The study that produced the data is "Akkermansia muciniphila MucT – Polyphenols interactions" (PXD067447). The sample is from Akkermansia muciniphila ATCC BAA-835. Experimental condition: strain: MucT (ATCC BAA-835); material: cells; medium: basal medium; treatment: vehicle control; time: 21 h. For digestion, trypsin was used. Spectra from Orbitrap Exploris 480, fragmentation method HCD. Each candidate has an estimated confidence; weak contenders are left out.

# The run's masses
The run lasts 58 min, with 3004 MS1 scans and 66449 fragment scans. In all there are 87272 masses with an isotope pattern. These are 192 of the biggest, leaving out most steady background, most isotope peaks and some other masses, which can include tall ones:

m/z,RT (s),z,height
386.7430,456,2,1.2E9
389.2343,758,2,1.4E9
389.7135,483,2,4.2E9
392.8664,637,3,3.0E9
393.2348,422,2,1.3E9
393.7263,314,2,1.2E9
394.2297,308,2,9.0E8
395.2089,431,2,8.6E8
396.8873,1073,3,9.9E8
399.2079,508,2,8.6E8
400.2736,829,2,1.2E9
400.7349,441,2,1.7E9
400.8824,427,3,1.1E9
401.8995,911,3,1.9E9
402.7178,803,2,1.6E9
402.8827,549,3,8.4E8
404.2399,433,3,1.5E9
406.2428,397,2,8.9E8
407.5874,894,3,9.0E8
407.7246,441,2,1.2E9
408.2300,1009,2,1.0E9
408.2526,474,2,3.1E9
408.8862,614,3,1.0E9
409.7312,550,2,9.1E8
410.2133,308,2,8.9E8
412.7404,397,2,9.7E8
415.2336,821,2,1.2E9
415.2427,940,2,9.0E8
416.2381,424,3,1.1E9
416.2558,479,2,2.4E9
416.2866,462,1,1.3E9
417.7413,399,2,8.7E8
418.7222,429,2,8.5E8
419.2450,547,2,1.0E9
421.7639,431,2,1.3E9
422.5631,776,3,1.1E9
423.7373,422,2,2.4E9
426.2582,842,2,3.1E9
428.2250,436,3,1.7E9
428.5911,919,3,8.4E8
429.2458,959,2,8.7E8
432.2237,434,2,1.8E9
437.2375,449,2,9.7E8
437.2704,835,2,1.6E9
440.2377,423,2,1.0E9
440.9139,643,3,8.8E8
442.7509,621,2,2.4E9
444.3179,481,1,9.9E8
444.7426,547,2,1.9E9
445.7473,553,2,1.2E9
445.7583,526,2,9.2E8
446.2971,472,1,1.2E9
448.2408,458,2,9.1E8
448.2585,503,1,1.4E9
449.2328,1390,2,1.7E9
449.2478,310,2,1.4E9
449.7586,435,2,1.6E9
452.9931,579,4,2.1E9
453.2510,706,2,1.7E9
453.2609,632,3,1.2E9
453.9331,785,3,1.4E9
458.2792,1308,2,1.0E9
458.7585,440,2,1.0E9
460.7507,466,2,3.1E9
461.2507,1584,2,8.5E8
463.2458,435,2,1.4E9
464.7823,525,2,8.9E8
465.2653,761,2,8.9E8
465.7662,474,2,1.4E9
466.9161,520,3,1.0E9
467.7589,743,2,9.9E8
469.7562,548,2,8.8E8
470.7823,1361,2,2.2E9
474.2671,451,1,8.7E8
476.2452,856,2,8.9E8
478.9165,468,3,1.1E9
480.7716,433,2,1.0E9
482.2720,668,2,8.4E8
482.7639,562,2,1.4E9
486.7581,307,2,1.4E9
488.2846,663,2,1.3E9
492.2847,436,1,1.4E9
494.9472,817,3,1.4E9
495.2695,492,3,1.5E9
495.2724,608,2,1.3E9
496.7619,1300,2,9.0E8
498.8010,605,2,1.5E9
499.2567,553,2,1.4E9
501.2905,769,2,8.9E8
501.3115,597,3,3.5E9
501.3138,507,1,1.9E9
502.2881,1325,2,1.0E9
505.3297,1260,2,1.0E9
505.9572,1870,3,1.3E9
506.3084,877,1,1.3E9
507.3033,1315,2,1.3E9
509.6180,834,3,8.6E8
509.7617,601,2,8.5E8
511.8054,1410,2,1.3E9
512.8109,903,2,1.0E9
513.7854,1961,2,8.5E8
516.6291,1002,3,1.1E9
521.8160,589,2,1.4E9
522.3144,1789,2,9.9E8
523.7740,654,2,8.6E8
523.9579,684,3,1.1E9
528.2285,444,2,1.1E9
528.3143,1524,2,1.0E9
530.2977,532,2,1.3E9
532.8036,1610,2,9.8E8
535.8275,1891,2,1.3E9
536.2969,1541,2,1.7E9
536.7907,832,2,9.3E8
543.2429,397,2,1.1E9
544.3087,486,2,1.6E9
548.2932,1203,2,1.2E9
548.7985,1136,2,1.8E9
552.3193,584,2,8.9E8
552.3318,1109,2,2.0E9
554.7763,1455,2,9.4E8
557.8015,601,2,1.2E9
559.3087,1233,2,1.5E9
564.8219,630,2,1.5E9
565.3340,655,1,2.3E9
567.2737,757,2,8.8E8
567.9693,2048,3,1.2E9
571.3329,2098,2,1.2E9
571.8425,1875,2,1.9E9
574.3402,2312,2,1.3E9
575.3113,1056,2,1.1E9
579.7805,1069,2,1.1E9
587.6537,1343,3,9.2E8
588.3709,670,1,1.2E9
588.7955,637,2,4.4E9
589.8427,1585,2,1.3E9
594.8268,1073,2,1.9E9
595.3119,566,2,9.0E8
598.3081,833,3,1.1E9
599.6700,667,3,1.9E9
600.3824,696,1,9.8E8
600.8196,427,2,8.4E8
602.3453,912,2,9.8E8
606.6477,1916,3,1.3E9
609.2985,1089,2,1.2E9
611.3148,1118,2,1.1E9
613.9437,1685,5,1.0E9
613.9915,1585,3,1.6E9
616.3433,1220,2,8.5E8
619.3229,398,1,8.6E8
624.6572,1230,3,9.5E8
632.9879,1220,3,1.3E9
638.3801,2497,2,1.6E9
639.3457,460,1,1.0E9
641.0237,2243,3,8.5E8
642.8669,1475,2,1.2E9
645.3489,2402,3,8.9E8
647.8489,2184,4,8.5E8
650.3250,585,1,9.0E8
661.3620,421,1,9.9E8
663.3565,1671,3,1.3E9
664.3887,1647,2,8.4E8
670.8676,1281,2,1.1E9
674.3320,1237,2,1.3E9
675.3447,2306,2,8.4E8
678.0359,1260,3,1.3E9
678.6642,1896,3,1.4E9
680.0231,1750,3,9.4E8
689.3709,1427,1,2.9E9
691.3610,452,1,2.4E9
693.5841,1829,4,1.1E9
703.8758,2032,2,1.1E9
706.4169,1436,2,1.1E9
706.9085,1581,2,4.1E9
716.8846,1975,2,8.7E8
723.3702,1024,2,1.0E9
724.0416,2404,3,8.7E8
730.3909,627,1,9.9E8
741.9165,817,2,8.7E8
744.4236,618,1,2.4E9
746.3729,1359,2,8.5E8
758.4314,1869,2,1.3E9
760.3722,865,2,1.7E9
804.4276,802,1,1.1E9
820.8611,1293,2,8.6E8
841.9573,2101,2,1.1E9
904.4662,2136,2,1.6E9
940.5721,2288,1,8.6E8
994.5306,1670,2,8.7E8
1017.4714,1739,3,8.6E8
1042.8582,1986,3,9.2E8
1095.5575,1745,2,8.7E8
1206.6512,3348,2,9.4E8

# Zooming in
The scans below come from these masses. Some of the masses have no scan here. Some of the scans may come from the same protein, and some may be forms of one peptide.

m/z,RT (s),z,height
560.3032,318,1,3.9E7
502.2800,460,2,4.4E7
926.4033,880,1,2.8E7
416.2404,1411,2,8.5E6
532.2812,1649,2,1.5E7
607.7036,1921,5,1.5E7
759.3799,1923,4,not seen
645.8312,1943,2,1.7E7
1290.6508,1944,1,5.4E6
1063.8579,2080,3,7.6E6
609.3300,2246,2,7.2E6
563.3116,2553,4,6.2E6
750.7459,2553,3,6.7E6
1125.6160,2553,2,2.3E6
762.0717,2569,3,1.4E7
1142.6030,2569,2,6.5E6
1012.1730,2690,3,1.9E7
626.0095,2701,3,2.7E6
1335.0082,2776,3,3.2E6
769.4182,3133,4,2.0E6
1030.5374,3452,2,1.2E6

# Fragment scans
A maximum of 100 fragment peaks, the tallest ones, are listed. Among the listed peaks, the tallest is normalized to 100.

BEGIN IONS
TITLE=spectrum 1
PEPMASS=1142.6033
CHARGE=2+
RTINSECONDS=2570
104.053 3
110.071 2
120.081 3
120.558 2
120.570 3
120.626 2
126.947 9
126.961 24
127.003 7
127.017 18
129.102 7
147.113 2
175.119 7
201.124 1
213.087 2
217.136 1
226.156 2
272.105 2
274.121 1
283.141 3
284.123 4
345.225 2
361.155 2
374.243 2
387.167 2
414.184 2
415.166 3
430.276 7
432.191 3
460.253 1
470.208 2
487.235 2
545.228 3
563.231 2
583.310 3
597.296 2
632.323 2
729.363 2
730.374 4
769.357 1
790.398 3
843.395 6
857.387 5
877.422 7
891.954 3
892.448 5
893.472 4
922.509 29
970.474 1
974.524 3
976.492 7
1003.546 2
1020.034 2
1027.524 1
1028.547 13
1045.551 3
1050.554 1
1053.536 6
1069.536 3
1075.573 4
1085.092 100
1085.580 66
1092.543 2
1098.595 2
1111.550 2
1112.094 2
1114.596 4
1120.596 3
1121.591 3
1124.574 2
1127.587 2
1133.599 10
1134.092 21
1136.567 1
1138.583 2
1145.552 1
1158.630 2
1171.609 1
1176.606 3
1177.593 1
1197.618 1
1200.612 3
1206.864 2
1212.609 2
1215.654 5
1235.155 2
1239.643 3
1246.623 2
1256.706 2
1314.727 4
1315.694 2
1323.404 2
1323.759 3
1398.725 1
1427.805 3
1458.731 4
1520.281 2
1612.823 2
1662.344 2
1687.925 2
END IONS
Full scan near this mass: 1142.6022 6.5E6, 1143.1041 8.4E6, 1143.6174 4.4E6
Best candidate: DIPDRMEIVGLAAGTSVEALAR
Chance of being right: 0.99
Protein: 1-deoxy-D-xylulose 5-phosphate reductoisomerase (dxr, B2UMJ9)
Labelled peaks:
* 104.053 = M immonium
* 175.119 = y1
* 201.124 = a2
* 213.087 = internal PD
* 430.276 = y4
* 597.296 = b5
* 857.387 = b7
* 922.509 = y18^2
* 970.474 = b8
* 974.524 = y10
* 1020.034 = b20^2
* 1028.547 = y20^2
* 1045.551 = y11
* 1069.536 = b9
* 1085.092 = y21^2
* 1133.599 = precursor-H2O^2
* 1134.092 = precursor-NH3^2
* 1158.630 = y12
* 1215.654 = y13
* 1239.643 = b11
* 1314.727 = y14
* 1427.805 = y15
* 1687.925 = y17

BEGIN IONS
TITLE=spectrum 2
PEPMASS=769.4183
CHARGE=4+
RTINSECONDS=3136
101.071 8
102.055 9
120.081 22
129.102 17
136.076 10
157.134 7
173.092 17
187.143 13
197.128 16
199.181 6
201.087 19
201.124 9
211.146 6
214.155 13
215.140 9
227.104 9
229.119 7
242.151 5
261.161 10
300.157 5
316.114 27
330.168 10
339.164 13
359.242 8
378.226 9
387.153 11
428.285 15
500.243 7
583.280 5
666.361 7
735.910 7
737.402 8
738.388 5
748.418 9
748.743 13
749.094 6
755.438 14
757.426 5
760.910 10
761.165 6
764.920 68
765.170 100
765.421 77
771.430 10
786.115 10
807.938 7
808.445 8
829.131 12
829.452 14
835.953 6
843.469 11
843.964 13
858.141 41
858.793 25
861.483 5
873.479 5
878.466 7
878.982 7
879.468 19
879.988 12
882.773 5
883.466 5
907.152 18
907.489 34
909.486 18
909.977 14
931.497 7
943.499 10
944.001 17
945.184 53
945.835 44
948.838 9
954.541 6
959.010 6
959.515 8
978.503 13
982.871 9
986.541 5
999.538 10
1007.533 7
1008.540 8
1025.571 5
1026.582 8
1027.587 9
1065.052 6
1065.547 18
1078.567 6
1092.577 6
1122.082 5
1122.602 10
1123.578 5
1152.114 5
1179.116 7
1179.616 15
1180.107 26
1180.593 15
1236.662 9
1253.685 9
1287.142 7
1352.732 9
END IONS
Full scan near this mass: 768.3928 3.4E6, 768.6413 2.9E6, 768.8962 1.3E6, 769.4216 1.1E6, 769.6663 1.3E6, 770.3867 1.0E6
Best candidate: QLNFSEIGRLVFEAPRTDVFPALDLAR
Chance of being right: 0.99
Protein: 1-deoxy-D-xylulose 5-phosphate reductoisomerase (dxr, B2UMJ9)
Labelled peaks:
* 101.071 = a1
* 102.055 = E immonium
* 120.081 = F immonium
* 214.155 = a2
* 242.151 = b2
* 300.157 = internal EIG
* 330.168 = internal SEI
* 339.164 = b3-NH3
* 359.242 = y3
* 378.226 = y7^2
* 735.910 = y13^2
* 737.402 = y26^4
* 748.418 = y20^3
* 755.438 = y7
* 764.920 = precursor-H2O^4
* 765.170 = precursor-NH3^4
* 765.421 = precursor-NH3^4 iso1
* 771.430 = y14^2
* 786.115 = y21^3
* 829.131 = y22^3
* 835.953 = y15^2
* 858.141 = y23^3
* 909.486 = y16^2
* 945.184 = y25^3
* 982.871 = y26^3
* 1078.567 = b19-NH3^2

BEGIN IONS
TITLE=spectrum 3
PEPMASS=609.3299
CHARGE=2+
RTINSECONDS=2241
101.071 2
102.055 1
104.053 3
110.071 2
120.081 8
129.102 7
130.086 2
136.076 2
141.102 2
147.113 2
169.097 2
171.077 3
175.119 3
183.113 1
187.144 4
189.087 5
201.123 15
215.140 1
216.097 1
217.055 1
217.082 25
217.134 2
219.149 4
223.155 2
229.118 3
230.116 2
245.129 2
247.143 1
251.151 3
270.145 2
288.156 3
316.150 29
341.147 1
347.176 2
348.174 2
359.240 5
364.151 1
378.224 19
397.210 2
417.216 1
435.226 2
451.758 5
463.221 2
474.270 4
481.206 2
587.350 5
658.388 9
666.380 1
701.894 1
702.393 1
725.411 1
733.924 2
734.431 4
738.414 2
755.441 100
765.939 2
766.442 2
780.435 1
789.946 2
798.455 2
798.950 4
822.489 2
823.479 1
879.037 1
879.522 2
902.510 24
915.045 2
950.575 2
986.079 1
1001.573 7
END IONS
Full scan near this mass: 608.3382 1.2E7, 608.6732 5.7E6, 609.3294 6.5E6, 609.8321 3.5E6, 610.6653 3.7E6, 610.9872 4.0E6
Against scan 2, the neutral mass is about 1857.00 Da lighter. The peaks in common include scan 2's y3, y7 and y7^2.
Best candidate: TDVFPALDLAR
Chance of being right: 0.99
Protein: 1-deoxy-D-xylulose 5-phosphate reductoisomerase (dxr, B2UMJ9)
Labelled peaks:
* 120.081 = F immonium
* 141.102 = internal PA-CO
* 169.097 = internal PA
* 175.119 = y1
* 189.087 = a2
* 201.123 = internal LD-CO
* 217.082 = b2
* 217.134 = internal FP-CO
* 219.149 = internal VF-CO
* 229.118 = internal LD
* 245.129 = internal FP
* 247.143 = internal VF
* 288.156 = a3
* 316.150 = b3
* 359.240 = y3
* 378.224 = y7^2
* 397.210 = internal PALD
* 435.226 = a4
* 451.758 = y8^2
* 463.221 = b4
* 474.270 = y4
* 587.350 = y5
* 658.388 = y6
* 738.414 = y7-NH3
* 755.441 = y7
* 902.510 = y8
* 1001.573 = y9

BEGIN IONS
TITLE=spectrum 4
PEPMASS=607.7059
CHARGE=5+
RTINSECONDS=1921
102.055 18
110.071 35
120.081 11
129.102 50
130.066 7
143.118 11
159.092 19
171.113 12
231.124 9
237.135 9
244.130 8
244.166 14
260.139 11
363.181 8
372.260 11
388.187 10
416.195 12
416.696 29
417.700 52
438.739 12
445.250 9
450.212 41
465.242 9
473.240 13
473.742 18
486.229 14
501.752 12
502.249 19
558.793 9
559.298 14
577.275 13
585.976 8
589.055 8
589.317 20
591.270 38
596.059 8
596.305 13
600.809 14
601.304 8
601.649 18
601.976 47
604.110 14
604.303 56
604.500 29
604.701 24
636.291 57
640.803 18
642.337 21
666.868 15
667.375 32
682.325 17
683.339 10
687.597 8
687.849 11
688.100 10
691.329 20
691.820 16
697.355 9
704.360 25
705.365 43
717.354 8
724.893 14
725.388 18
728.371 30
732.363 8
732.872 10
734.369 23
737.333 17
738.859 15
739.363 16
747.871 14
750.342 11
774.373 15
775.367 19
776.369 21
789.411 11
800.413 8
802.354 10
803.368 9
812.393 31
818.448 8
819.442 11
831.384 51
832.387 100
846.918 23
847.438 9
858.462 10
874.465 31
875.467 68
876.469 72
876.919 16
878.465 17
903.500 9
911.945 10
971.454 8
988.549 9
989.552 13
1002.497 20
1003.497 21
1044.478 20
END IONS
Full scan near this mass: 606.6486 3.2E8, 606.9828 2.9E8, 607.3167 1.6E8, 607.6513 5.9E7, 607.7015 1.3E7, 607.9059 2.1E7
Best candidate: TWNREDLEHVTLEQALKHPTWSMGR
Chance of being right: 0.99
Protein: 1-deoxy-D-xylulose 5-phosphate reductoisomerase (dxr, B2UMJ9)
Labelled peaks:
* 102.055 = E immonium
* 110.071 = H immonium
* 159.092 = W immonium
* 260.139 = a2
* 363.181 = y3
* 417.700 = y7^2
* 450.212 = y4
* 486.229 = y8^2
* 591.270 = b9^2
* 604.110 = precursor-H2O^5
* 604.303 = precursor-NH3^5
* 604.500 = precursor-NH3^5 iso1
* 604.701 = precursor-NH3^5 iso2
* 636.291 = y5
* 640.803 = b10^2
* 642.337 = y11^2
* 682.325 = b11-H2O^2
* 691.329 = b11^2
* 697.355 = y12-H2O^2
* 734.369 = b18^3
* 737.333 = y6
* 738.859 = b12-H2O^2
* 739.363 = b12-NH3^2
* 747.871 = b12^2
* 800.413 = b20^3
* 802.354 = b6
* 812.393 = b13^2
* 911.945 = b15^2
* 971.454 = y8
* 1044.478 = b8
Probable second peptide in the scan: KDIFAELGLGGDDDKPK [z=3] - b2 244.130, y2 244.166, y3 372.260, b6 704.360, y8 831.384, b8 874.465

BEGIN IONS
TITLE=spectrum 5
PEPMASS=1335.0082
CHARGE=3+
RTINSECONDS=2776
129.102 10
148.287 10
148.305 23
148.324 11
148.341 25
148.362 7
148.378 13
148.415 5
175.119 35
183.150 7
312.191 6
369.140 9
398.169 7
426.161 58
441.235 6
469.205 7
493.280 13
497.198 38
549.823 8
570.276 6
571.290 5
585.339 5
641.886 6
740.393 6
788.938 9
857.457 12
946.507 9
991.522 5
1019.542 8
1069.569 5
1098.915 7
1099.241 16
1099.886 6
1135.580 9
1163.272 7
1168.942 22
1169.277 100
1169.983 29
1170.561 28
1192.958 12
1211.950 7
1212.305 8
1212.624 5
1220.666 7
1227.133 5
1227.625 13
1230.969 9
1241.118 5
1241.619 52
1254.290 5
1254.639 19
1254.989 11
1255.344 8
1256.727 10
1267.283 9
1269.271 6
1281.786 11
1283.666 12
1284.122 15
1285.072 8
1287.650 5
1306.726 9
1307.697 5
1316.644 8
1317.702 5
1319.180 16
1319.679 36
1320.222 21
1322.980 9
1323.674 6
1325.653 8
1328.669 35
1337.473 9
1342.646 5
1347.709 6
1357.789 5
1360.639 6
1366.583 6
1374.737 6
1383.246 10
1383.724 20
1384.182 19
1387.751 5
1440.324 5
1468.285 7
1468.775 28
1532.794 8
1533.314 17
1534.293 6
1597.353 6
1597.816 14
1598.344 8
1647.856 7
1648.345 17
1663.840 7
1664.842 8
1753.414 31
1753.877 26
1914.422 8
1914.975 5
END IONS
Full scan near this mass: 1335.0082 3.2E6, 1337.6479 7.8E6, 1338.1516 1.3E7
Best candidate: none found

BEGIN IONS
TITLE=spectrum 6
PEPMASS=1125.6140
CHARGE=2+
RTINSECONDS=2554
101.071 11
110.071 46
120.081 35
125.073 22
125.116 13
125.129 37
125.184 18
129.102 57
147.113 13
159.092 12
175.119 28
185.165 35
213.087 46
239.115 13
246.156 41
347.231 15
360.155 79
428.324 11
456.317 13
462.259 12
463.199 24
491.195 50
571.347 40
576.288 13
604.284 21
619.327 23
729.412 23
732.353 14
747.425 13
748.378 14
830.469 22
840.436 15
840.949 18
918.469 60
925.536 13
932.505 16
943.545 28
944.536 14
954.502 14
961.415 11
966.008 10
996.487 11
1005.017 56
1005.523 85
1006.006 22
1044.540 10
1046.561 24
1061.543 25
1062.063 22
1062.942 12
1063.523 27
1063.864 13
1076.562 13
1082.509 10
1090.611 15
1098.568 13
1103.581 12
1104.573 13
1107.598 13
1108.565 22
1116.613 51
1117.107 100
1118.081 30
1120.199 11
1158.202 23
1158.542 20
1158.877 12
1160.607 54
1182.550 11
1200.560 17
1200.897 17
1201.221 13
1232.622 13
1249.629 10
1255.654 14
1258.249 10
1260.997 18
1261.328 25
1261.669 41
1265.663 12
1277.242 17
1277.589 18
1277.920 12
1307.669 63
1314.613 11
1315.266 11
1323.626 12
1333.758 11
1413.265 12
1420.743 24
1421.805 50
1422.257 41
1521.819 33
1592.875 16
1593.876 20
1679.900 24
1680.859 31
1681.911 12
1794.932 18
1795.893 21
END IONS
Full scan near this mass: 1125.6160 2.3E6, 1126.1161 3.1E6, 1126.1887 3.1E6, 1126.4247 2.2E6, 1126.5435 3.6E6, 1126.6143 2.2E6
Best candidate: KITIDSATLFNKGLEMIEAR
Chance of being right: 0.99
Protein: 1-deoxy-D-xylulose 5-phosphate reductoisomerase (dxr, B2UMJ9)
Labelled peaks:
* 120.081 = F immonium
* 175.119 = y1
* 246.156 = y2
* 428.324 = a4
* 456.317 = b4
* 571.347 = b5
* 619.327 = y5
* 729.412 = b7
* 748.378 = y6
* 830.469 = b8
* 840.436 = y15^2
* 918.469 = y8
* 925.536 = b9-H2O
* 943.545 = b9
* 954.502 = y17^2
* 1005.017 = y18^2
* 1005.523 = y18^2 iso1
* 1046.561 = y9
* 1090.611 = b10
* 1116.613 = precursor-H2O^2
* 1117.107 = precursor-NH3^2
* 1160.607 = y10
* 1307.669 = y11
* 1420.743 = y12
* 1521.819 = y13
* 1592.875 = y14
* 1593.876 = y14 iso1
* 1679.900 = y15
* 1794.932 = y16

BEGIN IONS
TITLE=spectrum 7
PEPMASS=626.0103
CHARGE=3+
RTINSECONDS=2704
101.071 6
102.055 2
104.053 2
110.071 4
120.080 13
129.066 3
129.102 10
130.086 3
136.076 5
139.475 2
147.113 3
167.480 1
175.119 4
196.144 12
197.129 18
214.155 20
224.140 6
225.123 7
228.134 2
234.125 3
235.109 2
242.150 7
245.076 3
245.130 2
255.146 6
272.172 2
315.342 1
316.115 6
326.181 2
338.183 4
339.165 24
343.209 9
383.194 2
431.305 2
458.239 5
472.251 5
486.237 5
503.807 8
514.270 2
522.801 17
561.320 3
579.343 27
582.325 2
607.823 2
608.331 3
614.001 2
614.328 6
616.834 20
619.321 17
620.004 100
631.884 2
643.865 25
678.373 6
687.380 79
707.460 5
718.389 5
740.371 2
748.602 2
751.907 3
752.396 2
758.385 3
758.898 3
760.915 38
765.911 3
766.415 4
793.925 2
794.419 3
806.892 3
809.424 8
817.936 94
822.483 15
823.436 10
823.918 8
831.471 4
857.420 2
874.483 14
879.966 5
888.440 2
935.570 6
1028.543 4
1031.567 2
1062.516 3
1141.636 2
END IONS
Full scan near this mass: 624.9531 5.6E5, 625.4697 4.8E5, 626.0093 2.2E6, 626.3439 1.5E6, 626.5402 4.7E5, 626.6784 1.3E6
Best candidate: QLNFSEIGRLVFEAPR
Chance of being right: 0.99
Protein: 1-deoxy-D-xylulose 5-phosphate reductoisomerase (dxr, B2UMJ9)
Labelled peaks:
* 101.071 = a1
* 102.055 = E immonium
* 120.080 = F immonium
* 175.119 = y1
* 214.155 = a2
* 224.140 = b2-H2O
* 225.123 = b2-NH3
* 228.134 = internal LN
* 235.109 = internal FS
* 242.150 = b2
* 255.146 = y2-NH3
* 272.172 = y2
* 326.181 = y3-NH3
* 338.183 = b3-H2O
* 339.165 = b3-NH3
* 343.209 = y3
* 472.251 = y4
* 486.237 = b4-NH3
* 514.270 = b9-H2O^2
* 522.801 = y9^2
* 579.343 = y10^2
* 619.321 = y5
* 620.004 = precursor-H2O^3
* 643.865 = y11^2
* 678.373 = y12-H2O^2
* 687.380 = y12^2
* 718.389 = y6
* 751.907 = y13-H2O^2
* 752.396 = y13-NH3^2
* 758.898 = b13-NH3^2
* 760.915 = y13^2
* 793.925 = b14-H2O^2
* 794.419 = b14-NH3^2
* 809.424 = y14-NH3^2
* 817.936 = y14^2
* 831.471 = y7
* 874.483 = y15^2

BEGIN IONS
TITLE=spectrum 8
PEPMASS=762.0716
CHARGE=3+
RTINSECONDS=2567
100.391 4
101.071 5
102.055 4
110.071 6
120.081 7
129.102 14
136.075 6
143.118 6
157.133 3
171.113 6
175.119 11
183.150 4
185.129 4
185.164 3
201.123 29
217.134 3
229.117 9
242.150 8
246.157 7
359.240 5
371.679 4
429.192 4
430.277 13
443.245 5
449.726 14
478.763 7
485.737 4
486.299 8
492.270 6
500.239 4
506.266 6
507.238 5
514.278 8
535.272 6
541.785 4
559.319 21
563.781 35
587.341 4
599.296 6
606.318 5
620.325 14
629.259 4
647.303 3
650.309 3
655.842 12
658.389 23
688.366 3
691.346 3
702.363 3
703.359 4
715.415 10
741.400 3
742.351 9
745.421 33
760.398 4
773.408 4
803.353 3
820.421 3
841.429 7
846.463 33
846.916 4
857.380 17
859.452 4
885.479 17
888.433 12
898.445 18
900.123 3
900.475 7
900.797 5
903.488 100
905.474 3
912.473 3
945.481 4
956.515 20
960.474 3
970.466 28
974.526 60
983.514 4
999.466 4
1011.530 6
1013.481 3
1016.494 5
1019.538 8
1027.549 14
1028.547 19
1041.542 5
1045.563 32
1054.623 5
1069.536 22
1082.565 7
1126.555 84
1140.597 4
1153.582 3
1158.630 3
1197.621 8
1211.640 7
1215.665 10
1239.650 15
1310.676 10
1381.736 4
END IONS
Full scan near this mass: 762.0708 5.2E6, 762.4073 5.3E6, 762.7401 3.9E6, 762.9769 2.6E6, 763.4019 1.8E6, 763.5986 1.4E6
Same neutral mass as scan 1, in a different charge state and at about the same time. Shared peaks include scan 1's b9, b11, y1, y4, y10, y11, y13 and y20^2.
Best candidate: DIPDRMEIVGLAAGTSVEALAR
Chance of being right: 0.99
Protein: 1-deoxy-D-xylulose 5-phosphate reductoisomerase (dxr, B2UMJ9)
Labelled peaks:
* 102.055 = E immonium
* 143.118 = internal GL-CO
* 157.133 = internal LA-CO
* 171.113 = internal GL
* 175.119 = y1
* 185.129 = internal LA
* 201.123 = a2
* 229.117 = b2
* 242.150 = internal GLA
* 246.157 = y2
* 359.240 = y3
* 429.192 = b7^2
* 430.277 = y4
* 443.245 = y9-H2O^2
* 478.763 = y10-H2O^2
* 485.737 = b8^2
* 514.278 = y11-H2O^2
* 535.272 = b9^2
* 559.319 = y5
* 563.781 = b10^2
* 620.325 = b11^2
* 655.842 = b12^2
* 658.389 = y6
* 742.351 = internal PDRMEI
* 745.421 = y7
* 846.463 = y8
* 857.380 = b7
* 885.479 = y9-H2O
* 903.488 = y9
* 956.515 = y10-H2O
* 970.466 = b8
* 974.526 = y10
* 1019.538 = y20-H2O^2
* 1027.549 = y11-H2O
* 1028.547 = y20^2
* 1041.542 = a9
* 1045.563 = y11
* 1069.536 = b9
* 1126.555 = b10
* 1211.640 = a11
* 1215.665 = y13
* 1239.650 = b11
* 1310.676 = b12

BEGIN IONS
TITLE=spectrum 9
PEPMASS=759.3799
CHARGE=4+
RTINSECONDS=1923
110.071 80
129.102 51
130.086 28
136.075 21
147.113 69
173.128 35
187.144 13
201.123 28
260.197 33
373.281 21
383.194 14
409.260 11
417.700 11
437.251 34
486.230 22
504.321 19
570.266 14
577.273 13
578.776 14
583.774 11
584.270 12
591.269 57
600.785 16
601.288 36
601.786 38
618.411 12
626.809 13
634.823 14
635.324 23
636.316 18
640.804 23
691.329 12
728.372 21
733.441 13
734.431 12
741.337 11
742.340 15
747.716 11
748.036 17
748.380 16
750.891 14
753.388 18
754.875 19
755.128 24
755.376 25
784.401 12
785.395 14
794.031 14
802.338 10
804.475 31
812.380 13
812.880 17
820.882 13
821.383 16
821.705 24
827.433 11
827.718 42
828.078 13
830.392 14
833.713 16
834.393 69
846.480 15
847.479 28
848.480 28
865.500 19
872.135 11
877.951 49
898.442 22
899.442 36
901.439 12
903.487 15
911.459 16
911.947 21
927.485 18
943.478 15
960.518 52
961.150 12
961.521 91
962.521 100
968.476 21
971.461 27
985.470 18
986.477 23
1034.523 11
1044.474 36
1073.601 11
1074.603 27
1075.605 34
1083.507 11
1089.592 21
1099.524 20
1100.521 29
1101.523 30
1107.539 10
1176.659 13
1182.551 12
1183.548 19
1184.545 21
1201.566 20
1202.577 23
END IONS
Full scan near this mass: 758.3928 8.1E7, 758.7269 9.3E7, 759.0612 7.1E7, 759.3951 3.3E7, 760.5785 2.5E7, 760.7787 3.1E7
The same neutral mass as scan 4, at another charge and at about the same time. Shared peaks include scan 4's b9^2, b10^2, b11^2, b13^2, b15^2, y7^2, y8 and y8^2.
Best candidate: TWNREDLEHVTLEQALKHPTWSMGR
Chance of being right: 0.90
Protein: 1-deoxy-D-xylulose 5-phosphate reductoisomerase (dxr, B2UMJ9)
Labelled peaks:
* 110.071 = H immonium
* 417.700 = y7^2
* 486.230 = y8^2
* 591.269 = b9^2
* 640.804 = b10^2
* 691.329 = b11^2
* 754.875 = precursor-H2O^4
* 755.128 = precursor-NH3^4
* 755.376 = precursor-NH3^4 iso1
* 802.338 = b6
* 812.380 = b13^2
* 812.880 = b13^2 iso1
* 827.433 = y14^2
* 834.393 = y7
* 877.951 = y15^2
* 911.947 = b15^2
* 927.485 = y16^2
* 968.476 = b16^2
* 971.461 = y8
* 1044.474 = b8

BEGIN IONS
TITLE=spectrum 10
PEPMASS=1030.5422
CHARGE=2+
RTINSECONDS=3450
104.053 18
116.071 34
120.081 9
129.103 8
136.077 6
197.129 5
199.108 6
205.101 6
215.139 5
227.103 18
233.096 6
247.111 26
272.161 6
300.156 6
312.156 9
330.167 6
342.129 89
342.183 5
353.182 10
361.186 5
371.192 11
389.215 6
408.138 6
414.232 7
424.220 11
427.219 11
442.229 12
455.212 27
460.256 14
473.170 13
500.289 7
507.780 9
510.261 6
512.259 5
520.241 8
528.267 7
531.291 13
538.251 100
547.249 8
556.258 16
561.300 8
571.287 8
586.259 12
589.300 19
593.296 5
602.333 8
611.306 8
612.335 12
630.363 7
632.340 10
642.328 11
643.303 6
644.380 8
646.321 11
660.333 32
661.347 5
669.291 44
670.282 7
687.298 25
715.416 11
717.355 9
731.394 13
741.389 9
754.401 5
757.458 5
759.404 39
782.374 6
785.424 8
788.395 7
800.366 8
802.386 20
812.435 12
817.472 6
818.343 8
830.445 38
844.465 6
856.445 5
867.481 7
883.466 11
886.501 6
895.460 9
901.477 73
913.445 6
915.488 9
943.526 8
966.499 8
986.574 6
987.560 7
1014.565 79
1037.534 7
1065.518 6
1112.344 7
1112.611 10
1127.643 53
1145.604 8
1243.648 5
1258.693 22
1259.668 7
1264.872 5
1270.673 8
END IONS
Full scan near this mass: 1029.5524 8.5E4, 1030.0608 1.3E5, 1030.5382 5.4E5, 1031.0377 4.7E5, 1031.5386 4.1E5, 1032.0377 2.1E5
Best candidate: M(+15.99)EIVGLAAGTSVEALARQ(+0.98)AR
Chance of being right: 0.30
Protein: 1-deoxy-D-xylulose 5-phosphate reductoisomerase (dxr, B2UMJ9), if the peptide is right
Labelled peaks:
* 104.053 = M immonium
* 531.291 = y4
* 602.333 = y5
* 715.416 = y6
* 915.488 = y8
* 1014.565 = y9
* 1145.604 = b12
* 1259.668 = y12

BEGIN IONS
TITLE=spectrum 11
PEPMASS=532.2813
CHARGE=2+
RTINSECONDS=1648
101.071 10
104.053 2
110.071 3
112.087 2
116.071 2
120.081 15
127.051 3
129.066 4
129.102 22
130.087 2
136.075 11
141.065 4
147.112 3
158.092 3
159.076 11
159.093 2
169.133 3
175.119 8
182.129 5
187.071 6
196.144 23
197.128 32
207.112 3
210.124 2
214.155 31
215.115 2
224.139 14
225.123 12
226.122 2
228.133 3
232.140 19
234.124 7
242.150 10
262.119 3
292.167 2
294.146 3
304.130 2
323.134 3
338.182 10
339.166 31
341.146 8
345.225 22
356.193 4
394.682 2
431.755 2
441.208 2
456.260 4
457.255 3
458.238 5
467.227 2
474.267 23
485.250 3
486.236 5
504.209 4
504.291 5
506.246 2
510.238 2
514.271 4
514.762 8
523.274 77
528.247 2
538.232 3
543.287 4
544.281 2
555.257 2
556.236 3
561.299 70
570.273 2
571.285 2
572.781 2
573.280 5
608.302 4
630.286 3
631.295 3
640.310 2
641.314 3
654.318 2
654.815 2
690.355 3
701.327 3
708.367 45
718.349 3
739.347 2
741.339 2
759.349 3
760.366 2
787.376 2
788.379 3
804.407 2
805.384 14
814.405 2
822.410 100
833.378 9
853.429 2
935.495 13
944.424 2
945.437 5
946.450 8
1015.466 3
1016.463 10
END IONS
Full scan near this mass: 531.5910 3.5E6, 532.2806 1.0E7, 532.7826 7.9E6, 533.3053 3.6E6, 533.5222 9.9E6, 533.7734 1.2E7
Best candidate: QLNFSEIGR
Chance of being right: 0.99
Protein: 1-deoxy-D-xylulose 5-phosphate reductoisomerase (dxr, B2UMJ9)
Labelled peaks:
* 101.071 = a1
* 112.087 = R-NH3 immonium
* 120.081 = F immonium
* 158.092 = y1-NH3
* 175.119 = y1
* 214.155 = a2
* 215.115 = y2-NH3
* 224.139 = b2-H2O
* 225.123 = b2-NH3
* 228.133 = internal LN
* 232.140 = y2
* 234.124 = internal NF-CO
* 242.150 = b2
* 262.119 = internal NF
* 338.182 = b3-H2O
* 339.166 = b3-NH3
* 345.225 = y3
* 356.193 = b3
* 456.260 = y4-H2O
* 474.267 = y4
* 485.250 = b4-H2O
* 486.236 = b4-NH3
* 523.274 = precursor-H2O^2
* 543.287 = y5-H2O
* 561.299 = y5
* 690.355 = y6-H2O
* 701.327 = b6-H2O
* 708.367 = y6
* 804.407 = y7-H2O
* 805.384 = y7-NH3
* 814.405 = b7-H2O
* 822.410 = y7
* 935.495 = y8

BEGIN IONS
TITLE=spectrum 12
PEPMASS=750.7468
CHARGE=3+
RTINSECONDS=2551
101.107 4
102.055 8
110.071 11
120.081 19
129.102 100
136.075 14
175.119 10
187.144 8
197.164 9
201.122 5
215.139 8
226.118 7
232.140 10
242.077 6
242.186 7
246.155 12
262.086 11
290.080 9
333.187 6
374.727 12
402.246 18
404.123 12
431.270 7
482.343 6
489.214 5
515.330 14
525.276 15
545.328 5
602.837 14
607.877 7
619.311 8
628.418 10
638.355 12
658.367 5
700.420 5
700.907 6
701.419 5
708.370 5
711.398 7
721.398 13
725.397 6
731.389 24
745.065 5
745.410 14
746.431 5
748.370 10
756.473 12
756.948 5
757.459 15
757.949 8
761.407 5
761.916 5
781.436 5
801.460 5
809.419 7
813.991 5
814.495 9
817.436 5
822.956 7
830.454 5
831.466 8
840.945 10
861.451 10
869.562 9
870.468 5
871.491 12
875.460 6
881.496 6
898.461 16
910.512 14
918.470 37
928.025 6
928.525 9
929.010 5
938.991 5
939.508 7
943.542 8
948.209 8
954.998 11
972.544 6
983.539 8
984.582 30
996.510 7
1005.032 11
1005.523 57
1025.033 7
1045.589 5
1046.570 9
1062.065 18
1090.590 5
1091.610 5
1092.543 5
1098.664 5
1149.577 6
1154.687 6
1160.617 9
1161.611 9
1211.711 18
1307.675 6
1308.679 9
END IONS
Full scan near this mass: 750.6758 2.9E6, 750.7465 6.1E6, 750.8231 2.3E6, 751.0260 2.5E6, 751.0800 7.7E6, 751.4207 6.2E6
The same neutral mass as scan 6, in a different charge state and at about the same time. Recurring here: that scan's y1, y2, y6, y8, y9, y10, y11 and y18^2.
Best candidate: KITIDSATLFNKGLEMIEAR
Chance of being right: 0.99
Protein: 1-deoxy-D-xylulose 5-phosphate reductoisomerase (dxr, B2UMJ9)
Labelled peaks:
* 101.107 = a1
* 102.055 = E immonium
* 120.081 = F immonium
* 175.119 = y1
* 242.186 = b2
* 246.155 = y2
* 602.837 = b11^2
* 619.311 = y5
* 658.367 = b6
* 711.398 = b7-H2O
* 745.065 = precursor-NH3^3
* 748.370 = y6
* 761.407 = y13^2
* 830.454 = b8
* 861.451 = y7
* 918.470 = y8
* 943.542 = b9
* 996.510 = y18-NH3^2
* 1005.032 = y18^2
* 1046.570 = y9
* 1160.617 = y10
* 1161.611 = y10 iso1
* 1307.675 = y11
* 1308.679 = y11 iso1

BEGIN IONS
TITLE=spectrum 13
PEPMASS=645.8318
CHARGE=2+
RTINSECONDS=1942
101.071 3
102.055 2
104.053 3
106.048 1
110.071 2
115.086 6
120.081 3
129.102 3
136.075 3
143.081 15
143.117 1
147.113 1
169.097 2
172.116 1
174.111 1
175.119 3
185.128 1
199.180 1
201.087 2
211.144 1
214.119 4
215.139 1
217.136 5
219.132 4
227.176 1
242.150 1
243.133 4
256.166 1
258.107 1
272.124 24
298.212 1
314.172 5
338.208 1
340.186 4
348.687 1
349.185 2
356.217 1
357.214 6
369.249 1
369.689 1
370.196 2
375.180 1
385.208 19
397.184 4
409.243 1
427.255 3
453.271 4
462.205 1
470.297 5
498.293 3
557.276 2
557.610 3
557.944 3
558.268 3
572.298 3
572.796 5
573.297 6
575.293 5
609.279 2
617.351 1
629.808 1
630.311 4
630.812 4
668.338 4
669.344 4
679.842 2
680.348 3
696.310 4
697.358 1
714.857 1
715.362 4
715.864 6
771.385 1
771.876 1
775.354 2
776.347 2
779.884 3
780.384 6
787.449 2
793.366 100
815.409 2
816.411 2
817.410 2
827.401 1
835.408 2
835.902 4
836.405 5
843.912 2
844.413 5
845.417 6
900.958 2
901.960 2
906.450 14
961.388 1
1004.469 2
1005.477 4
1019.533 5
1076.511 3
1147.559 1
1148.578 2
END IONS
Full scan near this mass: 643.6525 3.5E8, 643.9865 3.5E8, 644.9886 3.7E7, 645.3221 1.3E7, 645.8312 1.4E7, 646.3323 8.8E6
Best candidate: AAELLPSFSRPC
Chance of being right: 0.99
Protein: 1-deoxy-D-xylulose 5-phosphate reductoisomerase (dxr, B2UMJ9)
Labelled peaks:
* 102.055 = E immonium
* 115.086 = a2
* 120.081 = F immonium
* 143.081 = b2
* 199.180 = internal LL-CO
* 201.087 = internal AE
* 211.144 = internal LP
* 215.139 = internal EL-CO
* 227.176 = internal LL
* 243.133 = internal EL
* 272.124 = b3
* 314.172 = internal AEL
* 338.208 = internal ELL-H2O
* 356.217 = internal ELL
* 357.214 = a4
* 375.180 = y3
* 385.208 = b4
* 397.184 = y7^2
* 427.255 = internal AELL
* 453.271 = internal ELLP
* 470.297 = a5
* 498.293 = b5
* 575.293 = internal PSFSR
* 609.279 = y5
* 696.310 = y6
* 775.354 = y7-H2O
* 776.347 = y7-NH3
* 793.366 = y7
* 906.450 = y8
* 1019.533 = y9
* 1148.578 = y10

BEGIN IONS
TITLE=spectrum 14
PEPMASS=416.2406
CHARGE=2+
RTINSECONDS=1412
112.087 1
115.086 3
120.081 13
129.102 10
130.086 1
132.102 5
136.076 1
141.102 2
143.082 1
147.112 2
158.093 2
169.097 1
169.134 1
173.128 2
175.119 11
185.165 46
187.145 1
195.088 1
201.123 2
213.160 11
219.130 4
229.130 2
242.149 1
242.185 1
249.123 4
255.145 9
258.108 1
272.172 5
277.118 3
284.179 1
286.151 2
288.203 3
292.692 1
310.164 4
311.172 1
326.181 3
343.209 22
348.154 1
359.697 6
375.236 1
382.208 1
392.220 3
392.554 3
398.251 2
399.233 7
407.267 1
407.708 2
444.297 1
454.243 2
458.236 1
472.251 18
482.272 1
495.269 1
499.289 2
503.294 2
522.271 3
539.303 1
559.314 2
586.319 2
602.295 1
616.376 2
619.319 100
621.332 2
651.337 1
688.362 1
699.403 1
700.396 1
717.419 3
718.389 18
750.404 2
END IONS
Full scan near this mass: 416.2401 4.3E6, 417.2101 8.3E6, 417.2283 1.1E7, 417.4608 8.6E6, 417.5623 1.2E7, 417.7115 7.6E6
Against scan 7, this peptide measures about 1044.54 Da lighter. Shared peaks include scan 7's y1, y2, y3, y4, y5 and y6.
Best candidate: LVFEAPR
Chance of being right: 0.99
Protein: 1-deoxy-D-xylulose 5-phosphate reductoisomerase (dxr, B2UMJ9)
Labelled peaks:
* 112.087 = R-NH3 immonium
* 120.081 = F immonium
* 141.102 = internal AP-CO
* 158.093 = y1-NH3
* 169.097 = internal AP
* 175.119 = y1
* 185.165 = a2
* 213.160 = b2
* 249.123 = internal FE-CO
* 255.145 = y2-NH3
* 272.172 = y2
* 277.118 = internal FE
* 310.164 = y5^2
* 326.181 = y3-NH3
* 343.209 = y3
* 348.154 = internal FEA
* 359.697 = y6^2
* 454.243 = y4-H2O
* 472.251 = y4
* 602.295 = y5-NH3
* 619.319 = y5
* 718.389 = y6

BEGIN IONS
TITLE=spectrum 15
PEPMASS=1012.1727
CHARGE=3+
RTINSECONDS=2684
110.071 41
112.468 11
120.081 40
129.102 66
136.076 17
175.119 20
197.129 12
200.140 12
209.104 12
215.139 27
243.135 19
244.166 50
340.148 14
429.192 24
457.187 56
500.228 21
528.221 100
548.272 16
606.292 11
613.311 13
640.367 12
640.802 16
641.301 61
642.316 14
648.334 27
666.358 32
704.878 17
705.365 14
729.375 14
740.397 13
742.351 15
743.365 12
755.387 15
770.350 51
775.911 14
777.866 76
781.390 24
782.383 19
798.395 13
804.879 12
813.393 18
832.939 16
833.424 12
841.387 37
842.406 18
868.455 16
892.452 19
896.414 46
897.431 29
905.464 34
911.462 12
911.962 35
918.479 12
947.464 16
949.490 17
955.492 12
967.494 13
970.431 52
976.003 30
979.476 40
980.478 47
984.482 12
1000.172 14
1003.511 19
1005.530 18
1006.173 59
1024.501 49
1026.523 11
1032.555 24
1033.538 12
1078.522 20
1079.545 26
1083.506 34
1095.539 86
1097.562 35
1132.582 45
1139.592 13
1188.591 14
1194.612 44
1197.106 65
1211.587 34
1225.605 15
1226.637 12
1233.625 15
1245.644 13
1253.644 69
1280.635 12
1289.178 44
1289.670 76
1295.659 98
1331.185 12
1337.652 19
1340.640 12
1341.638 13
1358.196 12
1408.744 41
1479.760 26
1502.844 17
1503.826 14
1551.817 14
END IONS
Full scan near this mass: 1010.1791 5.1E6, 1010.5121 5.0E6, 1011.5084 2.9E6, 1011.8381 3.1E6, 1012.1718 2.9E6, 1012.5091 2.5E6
Best candidate: unassigned
Some peaks fit a peptide that may have been co-isolated: STMHALEAEIQSANAAITVAKDDLNYTR [z=3] - y1 175.119, b4 457.187, b5 528.221, y5 666.358, b7 770.350, b8 841.387, y7 896.414, b9 970.431, y8 1024.501, y9 1095.539, y10 1194.612, y11 1295.659, y12 1408.744

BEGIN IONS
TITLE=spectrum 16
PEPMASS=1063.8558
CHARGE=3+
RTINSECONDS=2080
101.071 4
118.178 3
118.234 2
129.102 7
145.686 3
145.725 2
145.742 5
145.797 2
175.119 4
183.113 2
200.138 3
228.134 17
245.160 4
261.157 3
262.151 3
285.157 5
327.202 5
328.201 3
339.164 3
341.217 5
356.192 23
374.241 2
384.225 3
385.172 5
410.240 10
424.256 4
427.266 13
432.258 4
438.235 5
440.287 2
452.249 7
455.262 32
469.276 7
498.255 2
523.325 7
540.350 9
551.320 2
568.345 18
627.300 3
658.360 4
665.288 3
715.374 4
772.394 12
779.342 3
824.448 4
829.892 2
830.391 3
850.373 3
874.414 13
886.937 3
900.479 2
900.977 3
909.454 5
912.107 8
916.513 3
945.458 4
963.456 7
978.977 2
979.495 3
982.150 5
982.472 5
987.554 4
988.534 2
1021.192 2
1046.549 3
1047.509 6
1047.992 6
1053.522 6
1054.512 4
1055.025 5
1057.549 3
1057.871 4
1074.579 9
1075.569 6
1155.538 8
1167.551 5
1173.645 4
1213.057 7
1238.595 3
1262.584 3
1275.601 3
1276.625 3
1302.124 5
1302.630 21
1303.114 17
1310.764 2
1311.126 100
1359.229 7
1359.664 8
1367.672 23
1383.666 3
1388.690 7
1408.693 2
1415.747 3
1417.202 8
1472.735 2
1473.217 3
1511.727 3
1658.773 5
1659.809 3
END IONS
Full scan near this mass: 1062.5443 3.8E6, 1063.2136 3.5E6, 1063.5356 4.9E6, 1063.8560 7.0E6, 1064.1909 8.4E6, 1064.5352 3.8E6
Best candidate: AGVQVLPVDSEHNAIFQCLNGSHGGPEAVSR as its M+1 isotope
Chance of being right: 0.99
Protein: 1-deoxy-D-xylulose 5-phosphate reductoisomerase (dxr, B2UMJ9)
Labelled peaks:
* 101.071 = a2
* 175.119 = y1
* 200.138 = a3
* 228.134 = b3
* 262.151 = y2
* 285.157 = internal GVQ
* 327.202 = internal VQV
* 328.201 = a4
* 339.164 = b4-NH3
* 341.217 = internal QVL
* 356.192 = b4
* 384.225 = internal GVQV
* 427.266 = a5
* 432.258 = y4
* 438.235 = b5-NH3
* 440.287 = internal VQVL
* 455.262 = b5
* 540.350 = a6
* 551.320 = b6-NH3
* 568.345 = b6
* 658.360 = y6
* 665.288 = internal PVDSEH
* 715.374 = y7
* 772.394 = y8
* 829.892 = y16^2
* 830.391 = y16^2 iso1
* 909.454 = y9
* 978.977 = y19^2
* 1047.509 = y20^2
* 1053.522 = y11
* 1155.538 = y22^2
* 1167.551 = y12
* 1213.057 = y23^2
* 1262.584 = y24^2
* 1302.124 = y25-H2O^2
* 1302.630 = y25-H2O^2 iso1
* 1311.126 = y25^2
* 1367.672 = y26^2
* 1383.666 = y14
* 1408.693 = y27-NH3^2
* 1417.202 = y27^2
* 1511.727 = y15
* 1658.773 = y16

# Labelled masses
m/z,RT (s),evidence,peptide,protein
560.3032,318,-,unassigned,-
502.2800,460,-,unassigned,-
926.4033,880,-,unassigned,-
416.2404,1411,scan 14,LVFEAPR,dxr
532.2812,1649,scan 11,QLNFSEIGR,dxr
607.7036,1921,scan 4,TWNREDLEHVTLEQALKHPTWSMGR,dxr
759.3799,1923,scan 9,TWNREDLEHVTLEQALKHPTWSMGR,dxr
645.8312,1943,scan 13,AAELLPSFSRPC,dxr
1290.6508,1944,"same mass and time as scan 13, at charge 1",AAELLPSFSRPC,dxr
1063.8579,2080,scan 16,AGVQVLPVDSEHNAIFQCLNGSHGGPEAVSR as its M+1 isotope,dxr
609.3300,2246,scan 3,TDVFPALDLAR,dxr
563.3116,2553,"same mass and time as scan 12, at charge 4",KITIDSATLFNKGLEMIEAR,dxr
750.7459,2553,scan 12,KITIDSATLFNKGLEMIEAR,dxr
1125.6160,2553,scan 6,KITIDSATLFNKGLEMIEAR,dxr
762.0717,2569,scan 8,DIPDRMEIVGLAAGTSVEALAR,dxr
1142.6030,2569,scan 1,DIPDRMEIVGLAAGTSVEALAR,dxr
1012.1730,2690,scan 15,unassigned,-
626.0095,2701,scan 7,QLNFSEIGRLVFEAPR,dxr
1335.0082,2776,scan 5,unassigned,-
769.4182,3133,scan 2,QLNFSEIGRLVFEAPRTDVFPALDLAR,dxr
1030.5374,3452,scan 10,M(+15.99)EIVGLAAGTSVEALARQ(+0.98)AR (only a guess),"dxr, if the peptide is right"

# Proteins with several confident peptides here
- Scans 1, 2, 3, 4, 6, 7, 8, 9, 11, 12, 13, 14 and 16: 10 peptides of 1-deoxy-D-xylulose 5-phosphate reductoisomerase (dxr, B2UMJ9). These scans cover residues 25-46, 140-170, 182-226, 286-312 and 380-391 of its 391 residues. Scan 10 may belong here too.